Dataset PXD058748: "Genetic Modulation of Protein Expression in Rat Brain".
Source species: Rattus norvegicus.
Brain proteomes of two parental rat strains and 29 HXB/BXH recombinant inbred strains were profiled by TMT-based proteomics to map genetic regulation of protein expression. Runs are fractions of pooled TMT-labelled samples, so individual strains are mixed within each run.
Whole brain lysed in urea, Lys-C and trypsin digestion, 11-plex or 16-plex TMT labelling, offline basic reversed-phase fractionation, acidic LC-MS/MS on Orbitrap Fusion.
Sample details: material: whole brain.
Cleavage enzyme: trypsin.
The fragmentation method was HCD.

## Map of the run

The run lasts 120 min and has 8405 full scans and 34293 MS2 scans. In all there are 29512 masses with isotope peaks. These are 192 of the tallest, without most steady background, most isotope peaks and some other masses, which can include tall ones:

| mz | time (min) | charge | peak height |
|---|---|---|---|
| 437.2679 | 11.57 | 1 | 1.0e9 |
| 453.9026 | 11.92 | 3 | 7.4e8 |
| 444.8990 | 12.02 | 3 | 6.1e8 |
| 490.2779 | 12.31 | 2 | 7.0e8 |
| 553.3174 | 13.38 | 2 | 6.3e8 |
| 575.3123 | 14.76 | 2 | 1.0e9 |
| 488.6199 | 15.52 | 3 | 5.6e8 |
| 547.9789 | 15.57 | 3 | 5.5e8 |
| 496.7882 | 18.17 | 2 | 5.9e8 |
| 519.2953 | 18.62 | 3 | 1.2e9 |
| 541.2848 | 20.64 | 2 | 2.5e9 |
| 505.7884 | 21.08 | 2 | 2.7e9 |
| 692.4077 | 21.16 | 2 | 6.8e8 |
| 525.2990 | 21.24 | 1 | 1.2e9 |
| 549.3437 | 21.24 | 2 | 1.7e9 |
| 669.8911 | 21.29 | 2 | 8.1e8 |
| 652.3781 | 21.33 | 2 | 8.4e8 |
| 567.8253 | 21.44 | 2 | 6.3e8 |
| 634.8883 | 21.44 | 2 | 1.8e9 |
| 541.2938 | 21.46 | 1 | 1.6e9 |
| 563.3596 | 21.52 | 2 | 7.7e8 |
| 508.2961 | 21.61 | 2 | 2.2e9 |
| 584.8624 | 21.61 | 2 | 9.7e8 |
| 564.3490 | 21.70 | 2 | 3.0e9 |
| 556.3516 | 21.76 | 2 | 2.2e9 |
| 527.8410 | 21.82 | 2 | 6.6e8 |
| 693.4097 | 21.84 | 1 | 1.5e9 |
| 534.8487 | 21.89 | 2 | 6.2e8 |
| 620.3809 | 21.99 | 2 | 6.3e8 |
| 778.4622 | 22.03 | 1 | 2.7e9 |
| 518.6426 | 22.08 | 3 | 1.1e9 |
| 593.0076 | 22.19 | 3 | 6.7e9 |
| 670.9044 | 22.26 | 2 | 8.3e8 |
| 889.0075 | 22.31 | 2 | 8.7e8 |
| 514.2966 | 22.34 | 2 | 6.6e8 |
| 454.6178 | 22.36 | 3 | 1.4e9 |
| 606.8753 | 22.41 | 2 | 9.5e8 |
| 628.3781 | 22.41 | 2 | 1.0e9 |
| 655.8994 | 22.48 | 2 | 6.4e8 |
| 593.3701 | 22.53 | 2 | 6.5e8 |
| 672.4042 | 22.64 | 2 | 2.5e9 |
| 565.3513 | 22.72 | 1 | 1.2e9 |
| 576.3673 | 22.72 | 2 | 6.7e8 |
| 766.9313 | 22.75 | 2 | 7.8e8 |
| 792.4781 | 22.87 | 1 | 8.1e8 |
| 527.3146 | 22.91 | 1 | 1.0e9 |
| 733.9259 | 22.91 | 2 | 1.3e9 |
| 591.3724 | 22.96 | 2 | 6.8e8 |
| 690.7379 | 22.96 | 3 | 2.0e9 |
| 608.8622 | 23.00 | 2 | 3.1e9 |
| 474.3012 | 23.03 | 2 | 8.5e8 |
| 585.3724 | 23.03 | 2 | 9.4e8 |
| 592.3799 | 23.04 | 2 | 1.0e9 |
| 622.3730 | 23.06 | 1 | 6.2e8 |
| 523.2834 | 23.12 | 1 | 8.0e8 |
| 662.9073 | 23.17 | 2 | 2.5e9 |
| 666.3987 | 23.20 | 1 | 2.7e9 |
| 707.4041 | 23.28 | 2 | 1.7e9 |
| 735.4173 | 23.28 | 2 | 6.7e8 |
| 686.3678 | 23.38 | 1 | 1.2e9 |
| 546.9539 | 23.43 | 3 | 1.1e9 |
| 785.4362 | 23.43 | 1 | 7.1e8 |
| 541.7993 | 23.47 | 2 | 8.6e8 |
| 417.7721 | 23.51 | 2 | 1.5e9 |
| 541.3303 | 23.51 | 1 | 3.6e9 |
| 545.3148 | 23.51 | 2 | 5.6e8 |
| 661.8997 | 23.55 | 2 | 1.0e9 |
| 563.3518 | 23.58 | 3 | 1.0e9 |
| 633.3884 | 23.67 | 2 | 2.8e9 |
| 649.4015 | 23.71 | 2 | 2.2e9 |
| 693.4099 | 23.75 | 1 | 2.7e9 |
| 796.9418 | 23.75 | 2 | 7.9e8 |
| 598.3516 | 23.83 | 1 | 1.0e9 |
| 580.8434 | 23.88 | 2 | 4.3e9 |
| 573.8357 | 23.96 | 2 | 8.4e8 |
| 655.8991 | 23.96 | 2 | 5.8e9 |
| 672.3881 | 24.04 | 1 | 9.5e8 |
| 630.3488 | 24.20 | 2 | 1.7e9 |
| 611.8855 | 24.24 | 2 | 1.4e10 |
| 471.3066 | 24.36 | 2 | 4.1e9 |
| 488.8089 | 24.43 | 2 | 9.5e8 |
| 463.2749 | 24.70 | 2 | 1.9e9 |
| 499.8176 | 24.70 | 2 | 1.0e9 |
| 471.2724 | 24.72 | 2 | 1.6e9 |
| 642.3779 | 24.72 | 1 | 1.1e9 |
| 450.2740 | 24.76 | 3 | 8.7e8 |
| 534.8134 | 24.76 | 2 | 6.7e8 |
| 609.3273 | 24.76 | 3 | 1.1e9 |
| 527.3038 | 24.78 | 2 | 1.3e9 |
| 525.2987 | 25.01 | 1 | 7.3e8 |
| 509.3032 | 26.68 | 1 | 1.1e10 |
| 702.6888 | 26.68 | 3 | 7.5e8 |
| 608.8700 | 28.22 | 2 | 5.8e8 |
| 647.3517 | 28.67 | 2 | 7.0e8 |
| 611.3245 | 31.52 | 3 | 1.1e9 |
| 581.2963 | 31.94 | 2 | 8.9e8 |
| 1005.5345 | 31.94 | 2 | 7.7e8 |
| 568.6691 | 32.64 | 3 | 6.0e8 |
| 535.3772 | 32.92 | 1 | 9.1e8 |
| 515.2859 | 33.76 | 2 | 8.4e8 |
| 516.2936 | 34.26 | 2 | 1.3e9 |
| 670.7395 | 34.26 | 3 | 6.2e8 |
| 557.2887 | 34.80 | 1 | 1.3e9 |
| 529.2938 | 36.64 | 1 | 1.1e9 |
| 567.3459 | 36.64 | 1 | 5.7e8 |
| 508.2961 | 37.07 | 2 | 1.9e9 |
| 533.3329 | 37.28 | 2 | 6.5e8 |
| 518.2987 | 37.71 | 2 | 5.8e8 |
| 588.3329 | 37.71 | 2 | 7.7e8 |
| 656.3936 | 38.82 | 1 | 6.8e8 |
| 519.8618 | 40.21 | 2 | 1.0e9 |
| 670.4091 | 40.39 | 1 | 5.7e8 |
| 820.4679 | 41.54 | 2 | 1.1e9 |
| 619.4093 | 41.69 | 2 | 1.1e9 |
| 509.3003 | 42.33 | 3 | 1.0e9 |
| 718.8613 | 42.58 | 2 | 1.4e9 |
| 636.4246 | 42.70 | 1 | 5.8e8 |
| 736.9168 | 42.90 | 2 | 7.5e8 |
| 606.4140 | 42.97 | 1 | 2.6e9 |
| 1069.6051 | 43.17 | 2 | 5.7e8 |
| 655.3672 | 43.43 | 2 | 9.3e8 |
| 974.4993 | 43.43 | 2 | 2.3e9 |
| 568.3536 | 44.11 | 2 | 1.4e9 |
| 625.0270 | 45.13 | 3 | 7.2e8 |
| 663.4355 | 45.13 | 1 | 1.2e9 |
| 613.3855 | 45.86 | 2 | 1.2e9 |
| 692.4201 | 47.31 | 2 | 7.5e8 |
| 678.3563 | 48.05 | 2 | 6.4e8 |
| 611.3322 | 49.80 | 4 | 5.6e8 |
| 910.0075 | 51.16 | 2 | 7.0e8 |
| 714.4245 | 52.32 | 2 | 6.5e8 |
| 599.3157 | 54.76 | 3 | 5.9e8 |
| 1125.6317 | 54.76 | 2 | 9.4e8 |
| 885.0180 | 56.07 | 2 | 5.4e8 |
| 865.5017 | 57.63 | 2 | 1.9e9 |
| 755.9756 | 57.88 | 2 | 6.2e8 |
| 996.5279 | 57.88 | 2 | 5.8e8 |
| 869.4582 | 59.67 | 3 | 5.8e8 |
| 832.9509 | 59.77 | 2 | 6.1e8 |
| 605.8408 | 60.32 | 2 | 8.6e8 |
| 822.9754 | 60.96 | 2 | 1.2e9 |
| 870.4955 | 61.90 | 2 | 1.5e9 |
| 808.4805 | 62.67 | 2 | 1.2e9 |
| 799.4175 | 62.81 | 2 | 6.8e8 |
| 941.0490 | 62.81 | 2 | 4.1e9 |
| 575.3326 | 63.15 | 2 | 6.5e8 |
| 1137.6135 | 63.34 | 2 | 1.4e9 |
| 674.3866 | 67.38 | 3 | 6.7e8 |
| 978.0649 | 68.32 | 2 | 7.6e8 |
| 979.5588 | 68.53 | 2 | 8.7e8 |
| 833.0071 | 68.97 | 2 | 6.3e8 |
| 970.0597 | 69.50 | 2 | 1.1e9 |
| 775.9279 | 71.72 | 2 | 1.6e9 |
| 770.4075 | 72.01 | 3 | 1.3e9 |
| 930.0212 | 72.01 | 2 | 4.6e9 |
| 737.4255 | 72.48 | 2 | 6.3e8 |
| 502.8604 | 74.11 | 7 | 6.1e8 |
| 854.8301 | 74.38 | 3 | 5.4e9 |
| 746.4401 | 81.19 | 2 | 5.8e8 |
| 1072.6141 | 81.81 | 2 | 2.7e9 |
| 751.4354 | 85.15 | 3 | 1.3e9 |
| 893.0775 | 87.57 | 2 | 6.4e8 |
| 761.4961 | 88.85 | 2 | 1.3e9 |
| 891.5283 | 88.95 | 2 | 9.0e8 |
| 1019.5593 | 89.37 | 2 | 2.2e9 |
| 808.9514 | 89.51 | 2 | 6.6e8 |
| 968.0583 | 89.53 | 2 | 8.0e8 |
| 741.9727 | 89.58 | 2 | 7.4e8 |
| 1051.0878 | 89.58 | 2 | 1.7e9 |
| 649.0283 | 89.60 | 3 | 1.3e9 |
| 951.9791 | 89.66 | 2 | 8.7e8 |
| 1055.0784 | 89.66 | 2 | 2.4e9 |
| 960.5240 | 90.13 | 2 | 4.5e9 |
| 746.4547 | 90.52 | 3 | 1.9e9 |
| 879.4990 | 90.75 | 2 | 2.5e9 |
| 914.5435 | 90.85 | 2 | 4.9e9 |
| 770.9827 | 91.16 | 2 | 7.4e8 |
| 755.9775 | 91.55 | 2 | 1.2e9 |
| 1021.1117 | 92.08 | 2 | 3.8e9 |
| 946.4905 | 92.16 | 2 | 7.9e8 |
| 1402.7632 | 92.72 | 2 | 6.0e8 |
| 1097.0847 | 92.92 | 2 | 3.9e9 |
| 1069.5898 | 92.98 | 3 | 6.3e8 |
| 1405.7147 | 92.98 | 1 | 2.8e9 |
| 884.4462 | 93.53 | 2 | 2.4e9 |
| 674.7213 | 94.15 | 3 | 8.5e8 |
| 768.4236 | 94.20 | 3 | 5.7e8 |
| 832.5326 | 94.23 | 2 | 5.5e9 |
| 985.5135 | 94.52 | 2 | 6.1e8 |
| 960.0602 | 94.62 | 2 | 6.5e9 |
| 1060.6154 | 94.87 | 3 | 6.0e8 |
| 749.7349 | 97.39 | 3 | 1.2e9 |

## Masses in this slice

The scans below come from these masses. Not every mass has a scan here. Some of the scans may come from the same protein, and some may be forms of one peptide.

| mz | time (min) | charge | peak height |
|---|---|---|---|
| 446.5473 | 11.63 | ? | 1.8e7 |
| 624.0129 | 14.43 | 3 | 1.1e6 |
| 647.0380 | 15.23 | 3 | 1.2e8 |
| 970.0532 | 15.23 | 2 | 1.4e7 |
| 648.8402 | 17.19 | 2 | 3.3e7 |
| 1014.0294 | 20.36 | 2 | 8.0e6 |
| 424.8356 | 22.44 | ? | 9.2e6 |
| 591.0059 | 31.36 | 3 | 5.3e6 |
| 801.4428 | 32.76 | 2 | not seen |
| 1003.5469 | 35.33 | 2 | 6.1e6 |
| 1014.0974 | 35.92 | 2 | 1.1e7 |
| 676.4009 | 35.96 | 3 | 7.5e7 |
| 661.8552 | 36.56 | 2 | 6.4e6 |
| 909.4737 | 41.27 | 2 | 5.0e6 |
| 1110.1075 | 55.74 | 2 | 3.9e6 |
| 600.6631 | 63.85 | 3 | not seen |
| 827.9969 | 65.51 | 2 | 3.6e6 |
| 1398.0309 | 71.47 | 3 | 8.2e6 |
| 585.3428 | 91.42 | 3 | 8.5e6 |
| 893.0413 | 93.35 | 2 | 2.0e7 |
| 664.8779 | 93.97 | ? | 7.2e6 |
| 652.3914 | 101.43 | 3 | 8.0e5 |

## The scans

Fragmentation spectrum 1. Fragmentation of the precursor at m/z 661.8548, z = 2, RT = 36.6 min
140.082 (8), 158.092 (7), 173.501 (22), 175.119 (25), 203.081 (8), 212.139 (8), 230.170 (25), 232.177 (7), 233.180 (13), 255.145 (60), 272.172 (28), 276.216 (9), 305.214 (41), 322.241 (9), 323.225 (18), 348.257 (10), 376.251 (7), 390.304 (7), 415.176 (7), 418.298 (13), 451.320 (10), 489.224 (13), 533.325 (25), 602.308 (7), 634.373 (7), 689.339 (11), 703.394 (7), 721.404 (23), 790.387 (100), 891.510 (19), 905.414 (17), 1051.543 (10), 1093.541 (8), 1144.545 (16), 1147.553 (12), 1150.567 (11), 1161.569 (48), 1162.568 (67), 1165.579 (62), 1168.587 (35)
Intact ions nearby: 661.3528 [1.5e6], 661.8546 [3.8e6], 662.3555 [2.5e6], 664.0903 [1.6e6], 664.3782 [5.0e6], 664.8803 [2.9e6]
Marked peaks:
ion	m/z
y1 +R	175.12
y2 +P	272.17
y4 +GC[+57.0215]	489.22
y5 +L	602.31
y6 +S	689.34
y7 +T	790.39
y8 +D	905.41
b1 +[+304.2071]-L	418.30
b2 +D	533.33
b3 +T	634.37
b4 +S	721.40
b6 +LG	891.51
b7 +C[+57.0215]	1051.54
y1-NH3	158.09
y2-NH3	255.15
y3-NH3	415.18
b4-H2O	703.39
a1	390.30
tag ion	305.21
Leading candidate: [+304.2071]-LDTSLGC[+57.0215]PR
Confidence: confident
Close rivals: none close

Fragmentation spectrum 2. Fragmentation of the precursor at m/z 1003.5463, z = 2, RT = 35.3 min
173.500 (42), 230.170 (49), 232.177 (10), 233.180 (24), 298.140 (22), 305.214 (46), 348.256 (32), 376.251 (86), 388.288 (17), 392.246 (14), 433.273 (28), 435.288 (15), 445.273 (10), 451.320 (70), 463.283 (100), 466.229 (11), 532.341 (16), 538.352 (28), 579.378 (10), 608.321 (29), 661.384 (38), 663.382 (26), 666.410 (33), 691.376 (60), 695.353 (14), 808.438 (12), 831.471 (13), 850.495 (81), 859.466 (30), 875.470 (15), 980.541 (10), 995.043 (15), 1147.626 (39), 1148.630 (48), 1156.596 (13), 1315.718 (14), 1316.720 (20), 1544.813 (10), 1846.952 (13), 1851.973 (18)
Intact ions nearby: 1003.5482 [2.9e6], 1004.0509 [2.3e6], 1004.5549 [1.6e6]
Marked peaks:
ion	m/z
y1 +K[+304.2071]	451.32
y2 +Q	579.38
y3 +S	666.41
y5 +PS	850.50
y8 +PAE	1147.63
y10 +PA	1315.72
b1 +[+304.2071]-A	376.25
b2 +S	463.28
b4 +PM	691.38
b6 +PA	859.47
b9 +PAE	1156.60
b2-H2O	445.27
a1	348.26
a2	435.29
a3	532.34
a4	663.38
a6	831.47
internal PAE	298.14
internal PAPAE	466.23
tag ion	305.21
y8 M+1	1148.63
y10 M+1	1316.72
Leading candidate: [+304.2071]-ASPMPAPAEPSSQK[+304.2071]
Confidence: confident
Close rivals: none close

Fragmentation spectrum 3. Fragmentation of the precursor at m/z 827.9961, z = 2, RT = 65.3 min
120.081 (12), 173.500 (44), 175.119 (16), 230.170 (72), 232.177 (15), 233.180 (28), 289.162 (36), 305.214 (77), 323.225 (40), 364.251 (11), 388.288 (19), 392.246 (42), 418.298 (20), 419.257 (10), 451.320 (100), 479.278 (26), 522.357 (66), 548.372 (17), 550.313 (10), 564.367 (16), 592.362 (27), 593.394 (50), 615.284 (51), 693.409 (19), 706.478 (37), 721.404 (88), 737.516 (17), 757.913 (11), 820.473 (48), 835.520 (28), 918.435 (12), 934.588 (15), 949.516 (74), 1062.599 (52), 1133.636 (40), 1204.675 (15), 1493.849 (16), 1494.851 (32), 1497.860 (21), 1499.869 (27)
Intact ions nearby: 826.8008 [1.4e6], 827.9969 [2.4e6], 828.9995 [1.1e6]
Marked peaks:
ion	m/z
y1 +K[+304.2071]	451.32
y2 +A	522.36
y3 +A	593.39
y4 +L	706.48
y5 +E	835.52
y6 +V	934.59
b1 +[+304.2071]-S	392.25
b2 +S	479.28
b3 +L	592.36
b4 +E	721.40
b5 +V	820.47
b6 +E	949.52
b7 +L	1062.60
b8 +A	1133.64
b9 +A	1204.68
a1	364.25
a3	564.37
a4	693.41
tag ion	305.21
Leading candidate: [+304.2071]-SSLEVELAAK[+304.2071]
Confidence: confident
Close rivals: none close

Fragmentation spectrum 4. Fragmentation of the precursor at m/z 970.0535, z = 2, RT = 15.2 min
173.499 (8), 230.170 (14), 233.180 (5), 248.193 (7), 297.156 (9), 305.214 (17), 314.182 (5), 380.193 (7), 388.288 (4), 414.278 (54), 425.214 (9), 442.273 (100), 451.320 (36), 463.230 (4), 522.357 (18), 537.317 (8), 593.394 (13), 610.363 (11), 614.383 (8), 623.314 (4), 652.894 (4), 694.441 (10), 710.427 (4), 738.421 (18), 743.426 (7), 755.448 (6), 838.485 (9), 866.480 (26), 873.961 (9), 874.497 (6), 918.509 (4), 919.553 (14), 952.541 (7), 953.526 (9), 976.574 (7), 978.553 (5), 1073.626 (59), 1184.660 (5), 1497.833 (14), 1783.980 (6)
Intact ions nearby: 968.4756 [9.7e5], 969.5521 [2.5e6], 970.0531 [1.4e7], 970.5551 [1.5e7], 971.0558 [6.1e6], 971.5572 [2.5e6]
Marked peaks:
ion	m/z
y1 +K[+304.2071]	451.32
y2 +A	522.36
y3 +A	593.39
y4 +T	694.44
y6 +PQ	919.55
y7 +G	976.57
y8 +P	1073.63
y8++	537.32
y12	1497.83
b1 +[+304.2071]-H	442.27
b3 +PA	610.36
b4 +Q	738.42
b5 +Q	866.48
y9-NH3	1184.66
a1	414.28
a4	710.43
a5	838.49
internal PAQ	297.16
internal QPGP	380.19
internal PAQQ	425.21
tag ion	305.21
Leading candidate: [+304.2071]-HPAQQPGPQTAAK[+304.2071]
Confidence: confident
Close rivals: none close

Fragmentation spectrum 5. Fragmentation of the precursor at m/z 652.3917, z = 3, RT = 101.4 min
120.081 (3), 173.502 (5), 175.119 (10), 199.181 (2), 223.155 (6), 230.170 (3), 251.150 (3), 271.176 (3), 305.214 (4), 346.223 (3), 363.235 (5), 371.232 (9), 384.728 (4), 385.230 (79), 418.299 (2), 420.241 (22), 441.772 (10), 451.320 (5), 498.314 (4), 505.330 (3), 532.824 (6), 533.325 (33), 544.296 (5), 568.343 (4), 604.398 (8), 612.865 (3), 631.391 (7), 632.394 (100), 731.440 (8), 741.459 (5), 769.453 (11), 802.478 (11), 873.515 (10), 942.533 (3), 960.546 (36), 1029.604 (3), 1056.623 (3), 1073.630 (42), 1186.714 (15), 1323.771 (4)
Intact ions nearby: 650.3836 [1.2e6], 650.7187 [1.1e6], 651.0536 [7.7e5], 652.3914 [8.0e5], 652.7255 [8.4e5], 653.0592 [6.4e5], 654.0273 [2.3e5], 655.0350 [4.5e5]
Marked peaks:
ion	m/z
y1 +R	175.12
y6	731.44
y7 +A	802.48
y8 +A	873.52
y9 +S	960.55
y10 +L	1073.63
y11 +I	1186.71
y12 +H	1323.77
b1 +[+304.2071]-D	420.24
b2 +I	533.33
b3 +V	632.39
b4 +H	769.45
b4++	385.23
b5++ +I	441.77
b6++ +L	498.31
b9++ +SAA	612.87
y2-NH3	271.18
y9-H2O	942.53
b7-H2O++	532.82
b8-H2O++	568.34
a2	505.33
a3	604.40
a4	741.46
internal HI-CO	223.16
internal HI	251.15
tag ion	305.21
Leading candidate: [+304.2071]-DIVHILSAATQTLLR
Confidence: confident
Close rivals: none close

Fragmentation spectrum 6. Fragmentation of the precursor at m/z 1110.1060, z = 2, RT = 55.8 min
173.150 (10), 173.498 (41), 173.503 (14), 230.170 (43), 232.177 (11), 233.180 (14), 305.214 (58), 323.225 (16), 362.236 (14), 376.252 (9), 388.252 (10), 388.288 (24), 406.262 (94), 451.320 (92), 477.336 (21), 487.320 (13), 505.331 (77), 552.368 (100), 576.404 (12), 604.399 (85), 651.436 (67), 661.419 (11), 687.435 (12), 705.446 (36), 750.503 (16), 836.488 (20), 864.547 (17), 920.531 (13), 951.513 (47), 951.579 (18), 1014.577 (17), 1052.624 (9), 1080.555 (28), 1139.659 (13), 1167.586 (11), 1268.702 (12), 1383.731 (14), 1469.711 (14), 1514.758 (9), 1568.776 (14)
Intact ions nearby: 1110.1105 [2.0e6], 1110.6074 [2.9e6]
Marked peaks:
ion	m/z
y1 +K[+304.2071]	451.32
y2 +T	552.37
y3 +V	651.44
y4 +V	750.50
y5 +N	864.55
y6 +S	951.58
y7 +T	1052.62
y8 +S	1139.66
y9 +E	1268.70
y10 +D	1383.73
y11 +M	1514.76
b1 +[+304.2071]-T	406.26
b2 +V	505.33
b3 +V	604.40
b4 +T	705.45
b5 +M	836.49
b6 +D	951.51
b7 +E	1080.56
b8 +S	1167.59
b11 +TSN	1469.71
b12 +V	1568.78
b2-H2O	487.32
b4-H2O	687.44
a2	477.34
a3	576.40
tag ion	305.21
Leading candidate: [+304.2071]-TVVTMDESTSNVVTK[+304.2071]
Confidence: confident
Close rivals: none close

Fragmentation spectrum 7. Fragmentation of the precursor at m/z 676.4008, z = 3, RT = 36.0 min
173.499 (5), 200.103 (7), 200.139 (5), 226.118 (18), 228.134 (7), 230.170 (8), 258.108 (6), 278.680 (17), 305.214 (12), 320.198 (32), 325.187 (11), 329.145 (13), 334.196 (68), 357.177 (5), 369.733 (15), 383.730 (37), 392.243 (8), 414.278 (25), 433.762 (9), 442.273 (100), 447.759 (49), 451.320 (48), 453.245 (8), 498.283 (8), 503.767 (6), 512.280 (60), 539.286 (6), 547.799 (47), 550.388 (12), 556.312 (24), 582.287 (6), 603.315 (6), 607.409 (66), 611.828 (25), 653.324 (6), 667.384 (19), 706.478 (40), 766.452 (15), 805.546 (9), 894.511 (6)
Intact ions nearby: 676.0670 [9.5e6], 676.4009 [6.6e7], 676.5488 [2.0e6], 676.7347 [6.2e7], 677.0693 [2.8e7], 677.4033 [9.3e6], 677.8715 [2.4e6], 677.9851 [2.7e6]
Marked peaks:
ion	m/z
y1 +K[+304.2071]	451.32
y2 +V	550.39
y3 +G	607.41
y4 +V	706.48
y5 +V	805.55
b1 +[+304.2071]-H	442.27
b3 +PQ	667.38
b3++	334.20
b4 +V	766.45
b4++	383.73
b5 +Q	894.51
b5++	447.76
b6++ +E	512.28
b7++ +A	547.80
b8++ +Q	611.83
b3-H2O++	325.19
b6-NH3++	503.77
b7-NH3++	539.29
b8-NH3++	603.32
a1	414.28
internal AQ	200.10
internal QV-CO	200.14
internal PQ	226.12
internal QV	228.13
internal QE	258.11
internal QEA	329.15
internal VQE	357.18
internal PQVQ	453.25
internal PQVQE	582.29
internal PQVQEA	653.32
tag ion	305.21
Leading candidate: [+304.2071]-HPQVQEAQVVGVK[+304.2071]
Confidence: confident
Close rivals: none close

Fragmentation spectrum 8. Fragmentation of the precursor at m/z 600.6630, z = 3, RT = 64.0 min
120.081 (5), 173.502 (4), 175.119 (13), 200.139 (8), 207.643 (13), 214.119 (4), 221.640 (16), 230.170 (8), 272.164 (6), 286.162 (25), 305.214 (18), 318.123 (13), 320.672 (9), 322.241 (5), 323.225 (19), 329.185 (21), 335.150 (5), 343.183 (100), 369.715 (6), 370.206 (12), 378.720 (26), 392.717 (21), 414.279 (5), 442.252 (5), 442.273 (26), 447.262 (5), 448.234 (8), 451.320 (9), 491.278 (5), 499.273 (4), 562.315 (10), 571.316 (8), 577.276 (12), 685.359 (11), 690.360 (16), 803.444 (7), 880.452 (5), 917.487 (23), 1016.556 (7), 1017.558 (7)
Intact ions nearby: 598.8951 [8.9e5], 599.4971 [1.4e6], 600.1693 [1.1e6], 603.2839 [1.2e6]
Marked peaks:
ion	m/z
y1 +R	175.12
y2 +C[+57.0215]	335.15
y3 +I	448.23
y4 +E	577.28
y5 +I	690.36
y6 +L	803.44
y7 +N	917.49
y8 +V	1016.56
b1 +[+304.2071]-H	442.27
b1++	221.64
b2 +E	571.32
b2++	286.16
b3 +N	685.36
b3++	343.18
b4++ +V	392.72
b5++ +V	442.25
b6++ +N	499.27
y2-NH3	318.12
a1	414.28
internal NV	214.12
tag ion	305.21
y8 M+1	1017.56
Leading candidate: [+304.2071]-HENVVNLIEIC[+57.0215]R
Confidence: confident
Close rivals: none close

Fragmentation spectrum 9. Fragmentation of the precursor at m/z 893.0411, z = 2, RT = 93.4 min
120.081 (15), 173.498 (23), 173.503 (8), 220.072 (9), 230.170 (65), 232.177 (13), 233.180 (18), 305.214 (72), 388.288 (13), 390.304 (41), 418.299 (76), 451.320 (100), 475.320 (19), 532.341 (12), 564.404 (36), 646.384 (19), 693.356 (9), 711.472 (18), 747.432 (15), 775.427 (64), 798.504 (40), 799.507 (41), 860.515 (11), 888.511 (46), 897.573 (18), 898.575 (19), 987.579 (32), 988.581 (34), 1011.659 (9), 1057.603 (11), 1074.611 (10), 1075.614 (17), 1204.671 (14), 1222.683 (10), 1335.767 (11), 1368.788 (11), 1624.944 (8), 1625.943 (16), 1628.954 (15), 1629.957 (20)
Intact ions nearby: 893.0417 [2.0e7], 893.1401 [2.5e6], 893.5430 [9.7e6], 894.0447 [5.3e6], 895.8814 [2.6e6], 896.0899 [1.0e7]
Marked peaks:
ion	m/z
y1 +K[+304.2071]	451.32
y2 +L	564.40
y3 +F	711.47
y4 +S	798.50
y5 +V	897.57
b1 +[+304.2071]-L	418.30
b2 +G	475.32
b3 +G	532.34
b4 +N	646.38
b5 +E	775.43
b6 +I	888.51
b7 +V	987.58
b8 +S	1074.61
a1	390.30
a5	747.43
a6	860.52
immonium F	120.08
tag ion	305.21
y4 M+1	799.51
y5 M+1	898.58
b7 M+1	988.58
Leading candidate: [+304.2071]-LGGNEIVSFLK[+304.2071]
Confidence: confident
Close rivals: none close

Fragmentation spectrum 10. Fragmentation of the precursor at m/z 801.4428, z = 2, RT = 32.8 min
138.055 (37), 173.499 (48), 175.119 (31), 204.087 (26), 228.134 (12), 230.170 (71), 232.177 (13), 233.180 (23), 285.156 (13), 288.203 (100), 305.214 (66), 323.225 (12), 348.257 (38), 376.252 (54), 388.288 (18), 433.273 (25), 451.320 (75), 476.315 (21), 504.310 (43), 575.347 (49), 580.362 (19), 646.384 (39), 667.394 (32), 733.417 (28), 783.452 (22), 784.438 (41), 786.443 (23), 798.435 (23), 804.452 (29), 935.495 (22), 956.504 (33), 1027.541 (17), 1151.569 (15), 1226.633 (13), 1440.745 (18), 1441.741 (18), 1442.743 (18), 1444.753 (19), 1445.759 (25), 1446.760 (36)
Marked peaks:
ion	m/z
y1 +K[+304.2071]	451.32
y2 +E	580.36
y3 +S	667.39
y4 +M	798.44
y6 +SA	956.50
y7 +A	1027.54
y10 +GAA	1226.63
b1 +[+304.2071]-A	376.25
b2 +G	433.27
b3 +A	504.31
b4 +A	575.35
b5 +A	646.38
b6 +S	733.42
b7 +A	804.45
b8 +M	935.50
b10 +SE	1151.57
b7-H2O	786.44
a1	348.26
a3	476.32
tag ion	305.21
Leading candidate: [+304.2071]-AGAAASAMSEK[+304.2071]
Confidence: confident
Close rivals: none close

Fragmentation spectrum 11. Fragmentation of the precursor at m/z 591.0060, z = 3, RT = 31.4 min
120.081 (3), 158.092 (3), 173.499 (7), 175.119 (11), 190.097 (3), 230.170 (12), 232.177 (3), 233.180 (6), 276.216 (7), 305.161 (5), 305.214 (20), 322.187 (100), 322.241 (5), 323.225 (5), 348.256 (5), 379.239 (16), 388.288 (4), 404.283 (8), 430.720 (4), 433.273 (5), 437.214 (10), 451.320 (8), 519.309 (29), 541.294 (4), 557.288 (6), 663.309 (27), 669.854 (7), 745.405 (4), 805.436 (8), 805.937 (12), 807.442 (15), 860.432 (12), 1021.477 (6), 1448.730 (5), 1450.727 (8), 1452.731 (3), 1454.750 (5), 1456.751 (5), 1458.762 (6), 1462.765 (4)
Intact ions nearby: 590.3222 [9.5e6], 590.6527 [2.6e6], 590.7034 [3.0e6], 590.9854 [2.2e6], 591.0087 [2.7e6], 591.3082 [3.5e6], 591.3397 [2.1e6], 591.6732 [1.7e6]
Marked peaks:
ion	m/z
y1 +K[+304.2071]	451.32
b1 +[+304.2071]-Q	433.27
b4-NH3	745.41
tag ion	305.21
Leading candidate: [+304.2071]-QETVEC[+57.0215]LRK[+304.2071]
Confidence: fairly confident
Close rivals: none close

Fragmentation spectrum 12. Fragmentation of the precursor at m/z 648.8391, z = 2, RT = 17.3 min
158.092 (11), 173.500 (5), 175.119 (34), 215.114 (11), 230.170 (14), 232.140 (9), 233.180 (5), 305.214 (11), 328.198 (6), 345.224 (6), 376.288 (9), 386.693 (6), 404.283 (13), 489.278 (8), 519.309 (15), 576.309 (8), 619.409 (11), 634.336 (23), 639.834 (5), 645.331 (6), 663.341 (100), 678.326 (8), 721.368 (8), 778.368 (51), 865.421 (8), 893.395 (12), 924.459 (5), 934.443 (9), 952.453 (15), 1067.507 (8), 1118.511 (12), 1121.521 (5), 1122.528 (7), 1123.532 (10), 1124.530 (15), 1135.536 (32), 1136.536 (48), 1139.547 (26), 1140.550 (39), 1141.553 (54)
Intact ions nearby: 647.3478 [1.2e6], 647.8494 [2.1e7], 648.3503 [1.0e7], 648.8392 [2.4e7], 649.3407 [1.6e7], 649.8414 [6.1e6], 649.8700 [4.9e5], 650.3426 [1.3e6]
Marked peaks:
ion	m/z
y1 +R	175.12
y2 +G	232.14
y3 +I	345.22
y5 +GS	489.28
y6 +S	576.31
y7 +S	663.34
y8 +D	778.37
y9 +D	893.40
b1 +[+304.2071]-V	404.28
b2 +D	519.31
b3 +D	634.34
b4 +S	721.37
b6 +SG	865.42
b7 +S	952.45
y1-NH3	158.09
y2-NH3	215.11
y3-NH3	328.20
y7-H2O	645.33
b7-H2O	934.44
a1	376.29
a7	924.46
p-H2O++	639.83
tag ion	305.21
Leading candidate: [+304.2071]-VDDSSGSIGR
Confidence: confident
Close rivals: none close

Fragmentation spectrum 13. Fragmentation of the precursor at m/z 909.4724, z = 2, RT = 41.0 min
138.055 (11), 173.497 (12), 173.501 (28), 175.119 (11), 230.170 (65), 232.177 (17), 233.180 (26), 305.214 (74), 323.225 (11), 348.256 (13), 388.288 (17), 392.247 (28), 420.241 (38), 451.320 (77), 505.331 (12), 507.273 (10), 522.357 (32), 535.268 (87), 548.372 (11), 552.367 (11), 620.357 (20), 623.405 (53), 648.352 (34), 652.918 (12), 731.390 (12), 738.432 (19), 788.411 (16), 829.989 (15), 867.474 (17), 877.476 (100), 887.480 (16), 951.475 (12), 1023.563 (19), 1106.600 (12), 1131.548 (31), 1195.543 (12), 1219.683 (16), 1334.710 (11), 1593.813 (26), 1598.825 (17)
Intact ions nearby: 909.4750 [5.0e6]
Marked peaks:
ion	m/z
y1 +K[+304.2071]	451.32
y2 +A	522.36
y3 +T	623.41
y4 +D	738.43
y5 +E	867.47
y7 +GV	1023.56
b1 +[+304.2071]-D	420.24
b2 +D	535.27
b3 +L	648.35
b6 +M[+15.9949]GV	951.48
b8 +ED	1195.54
y2-NH3	505.33
y8-CH4SO	1106.60
y9-CH4SO	1219.68
y10-CH4SO	1334.71
b4-CH4SO	731.39
b5-CH4SO	788.41
b6-CH4SO	887.48
b8-CH4SO	1131.55
a1	392.25
a2	507.27
a3	620.36
p-CH4SO++	877.48
tag ion	305.21
Leading candidate: [+304.2071]-DDLM[+15.9949]GVEDTAK[+304.2071]
Confidence: confident
Close rivals: none close

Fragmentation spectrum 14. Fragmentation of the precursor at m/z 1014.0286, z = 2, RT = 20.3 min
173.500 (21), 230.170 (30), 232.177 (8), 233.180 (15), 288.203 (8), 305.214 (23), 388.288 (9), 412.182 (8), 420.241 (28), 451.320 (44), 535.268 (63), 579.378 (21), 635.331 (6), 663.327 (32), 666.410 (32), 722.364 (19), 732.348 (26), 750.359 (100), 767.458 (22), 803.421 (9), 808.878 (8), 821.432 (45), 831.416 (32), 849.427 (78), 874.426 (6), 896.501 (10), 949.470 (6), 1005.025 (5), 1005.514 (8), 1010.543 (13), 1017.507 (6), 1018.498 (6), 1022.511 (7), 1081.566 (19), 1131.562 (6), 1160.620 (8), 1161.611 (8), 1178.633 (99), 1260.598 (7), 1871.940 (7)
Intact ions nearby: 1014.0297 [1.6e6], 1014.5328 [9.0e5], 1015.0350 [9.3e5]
Marked peaks:
ion	m/z
y1 +K[+304.2071]	451.32
y2 +Q	579.38
y3 +S	666.41
y4 +T	767.46
y5 +E	896.50
y6 +N	1010.54
y8 +PA	1178.63
b1 +[+304.2071]-D	420.24
b2 +D	535.27
b3 +Q	663.33
b4 +S	750.36
b5 +V	849.43
b8 +PAN	1131.56
b9 +E	1260.60
y8-H2O	1160.62
y8-NH3	1161.61
b4-H2O	732.35
b5-H2O	831.42
a3	635.33
a4	722.36
a5	821.43
p-H2O++	1005.03
p-NH3++	1005.51
internal PANE	412.18
tag ion	305.21
Leading candidate: [+304.2071]-DDQSVPANETSQK[+304.2071]
Confidence: confident
Close rivals: none close

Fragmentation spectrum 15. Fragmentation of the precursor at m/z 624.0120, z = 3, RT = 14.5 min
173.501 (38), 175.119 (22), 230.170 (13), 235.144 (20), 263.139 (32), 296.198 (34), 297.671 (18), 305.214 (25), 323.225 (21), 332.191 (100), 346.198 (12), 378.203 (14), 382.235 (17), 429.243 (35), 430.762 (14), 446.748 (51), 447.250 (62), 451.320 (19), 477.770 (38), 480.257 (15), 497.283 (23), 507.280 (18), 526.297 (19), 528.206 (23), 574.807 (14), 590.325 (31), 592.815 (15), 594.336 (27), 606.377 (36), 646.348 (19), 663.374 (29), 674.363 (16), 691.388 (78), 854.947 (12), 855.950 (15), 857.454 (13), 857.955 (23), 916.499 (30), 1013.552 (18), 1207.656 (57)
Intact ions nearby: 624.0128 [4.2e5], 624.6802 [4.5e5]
Marked peaks:
ion	m/z
y1 +R	175.12
y4 +PPQ	497.28
y5 +P	594.34
y5++	297.67
y6 +P	691.39
y6++	346.20
y8 +PQ	916.50
y9 +P	1013.55
y9++	507.28
y11 +PP	1207.66
b3 +[+304.2071]-SRD	663.37
b3++	332.19
b5++ +PP	429.24
b6++ +P	477.77
b7++ +P	526.30
b8++ +Q	590.33
y4-NH3	480.26
y6-NH3	674.36
b3-NH3	646.35
tag ion	305.21
Leading candidate: [+304.2071]-SRDPPPPQPPPPQR
Confidence: confident
Close rivals: none close

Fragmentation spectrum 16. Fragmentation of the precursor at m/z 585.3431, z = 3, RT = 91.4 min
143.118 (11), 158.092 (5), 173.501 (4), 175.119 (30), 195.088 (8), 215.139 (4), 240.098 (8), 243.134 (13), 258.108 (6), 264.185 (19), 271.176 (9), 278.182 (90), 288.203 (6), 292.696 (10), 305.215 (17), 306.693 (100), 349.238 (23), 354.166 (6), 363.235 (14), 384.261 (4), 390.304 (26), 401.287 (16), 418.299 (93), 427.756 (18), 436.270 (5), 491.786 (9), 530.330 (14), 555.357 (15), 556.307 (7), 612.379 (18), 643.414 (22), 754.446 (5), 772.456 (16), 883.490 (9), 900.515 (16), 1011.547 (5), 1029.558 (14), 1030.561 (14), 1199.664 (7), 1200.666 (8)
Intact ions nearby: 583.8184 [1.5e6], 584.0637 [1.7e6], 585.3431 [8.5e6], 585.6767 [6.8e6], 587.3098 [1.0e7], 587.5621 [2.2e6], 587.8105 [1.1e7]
Marked peaks:
ion	m/z
y1 +R	175.12
y2 +L	288.20
y3 +L	401.29
y4 +E	530.33
y5 +L	643.41
y6 +E	772.46
y7 +Q	900.52
y8 +E	1029.56
y10 +GL	1199.66
b1 +[+304.2071]-I	418.30
b2 +H	555.36
b2++	278.18
b3 +G	612.38
b3++	306.69
b4++ +L	363.24
b5++ +E	427.76
b6++ +Q	491.79
b7++ +E	556.31
y1-NH3	158.09
y2-NH3	271.18
y3-NH3	384.26
y6-H2O	754.45
y7-NH3	883.49
y8-H2O	1011.55
a1	390.30
internal HG	195.09
internal LE-CO	215.14
internal EQ-H2O	240.10
internal LE	243.13
internal EQ	258.11
tag ion	305.22
y8 M+1	1030.56
y10 M+1	1200.67
Leading candidate: [+304.2071]-IHGLEQELELLR
Confidence: confident
Close rivals: none close

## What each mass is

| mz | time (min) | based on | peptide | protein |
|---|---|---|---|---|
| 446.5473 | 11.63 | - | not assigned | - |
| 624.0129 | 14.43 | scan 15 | [+304.2071]-SRDPPPPQPPPPQR | Mvb12b |
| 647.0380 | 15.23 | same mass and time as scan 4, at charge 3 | [+304.2071]-HPAQQPGPQTAAK[+304.2071] | Pclo |
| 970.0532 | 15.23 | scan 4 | [+304.2071]-HPAQQPGPQTAAK[+304.2071] | Pclo |
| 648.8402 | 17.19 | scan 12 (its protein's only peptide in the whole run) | [+304.2071]-VDDSSGSIGR | Gars1 (rests on one peptide) |
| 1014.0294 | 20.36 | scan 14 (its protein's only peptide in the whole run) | [+304.2071]-DDQSVPANETSQK[+304.2071] | Mrps31 (rests on one peptide) |
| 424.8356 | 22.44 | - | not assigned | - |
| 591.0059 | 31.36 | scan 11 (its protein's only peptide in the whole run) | [+304.2071]-QETVEC[+57.0215]LRK[+304.2071] | Camk2g (rests on one peptide) |
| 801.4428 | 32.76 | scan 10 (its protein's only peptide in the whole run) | [+304.2071]-AGAAASAMSEK[+304.2071] | Vps35l (rests on one peptide) |
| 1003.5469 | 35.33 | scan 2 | [+304.2071]-ASPMPAPAEPSSQK[+304.2071] | Pclo |
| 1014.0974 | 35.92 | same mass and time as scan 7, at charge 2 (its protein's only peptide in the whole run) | [+304.2071]-HPQVQEAQVVGVK[+304.2071] | Acsf2 (rests on one peptide) |
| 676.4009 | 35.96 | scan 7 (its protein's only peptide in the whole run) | [+304.2071]-HPQVQEAQVVGVK[+304.2071] | Acsf2 (rests on one peptide) |
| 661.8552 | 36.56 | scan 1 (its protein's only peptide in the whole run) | [+304.2071]-LDTSLGC[+57.0215]PR | Msrb2 (rests on one peptide) |
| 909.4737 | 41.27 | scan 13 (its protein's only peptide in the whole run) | [+304.2071]-DDLM[+15.9949]GVEDTAK[+304.2071] | Vps52 (rests on one peptide) |
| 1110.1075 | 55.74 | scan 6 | [+304.2071]-TVVTMDESTSNVVTK[+304.2071] | Pclo |
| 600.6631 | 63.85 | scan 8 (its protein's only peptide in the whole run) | [+304.2071]-HENVVNLIEIC[+57.0215]R | Cdk9 (rests on one peptide) |
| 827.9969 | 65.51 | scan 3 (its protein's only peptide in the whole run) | [+304.2071]-SSLEVELAAK[+304.2071] | Cux1 (rests on one peptide) |
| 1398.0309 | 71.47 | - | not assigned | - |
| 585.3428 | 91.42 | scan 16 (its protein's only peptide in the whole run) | [+304.2071]-IHGLEQELELLR | Azi2 (rests on one peptide) |
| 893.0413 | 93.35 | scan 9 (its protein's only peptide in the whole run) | [+304.2071]-LGGNEIVSFLK[+304.2071] | Dolichol-phosphate mannosyltransferase subunit 1 (A6JXN6) (rests on one peptide) |
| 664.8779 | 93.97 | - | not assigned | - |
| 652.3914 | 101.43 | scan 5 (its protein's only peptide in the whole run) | [+304.2071]-DIVHILSAATQTLLR | Dop1b (rests on one peptide) |

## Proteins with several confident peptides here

- Scans 2, 4 and 6: 3 peptides of Protein piccolo (Pclo, Q9JKS6). These scans cover residues 356-368, 1085-1098 and 2852-2866 of its 5085 residues.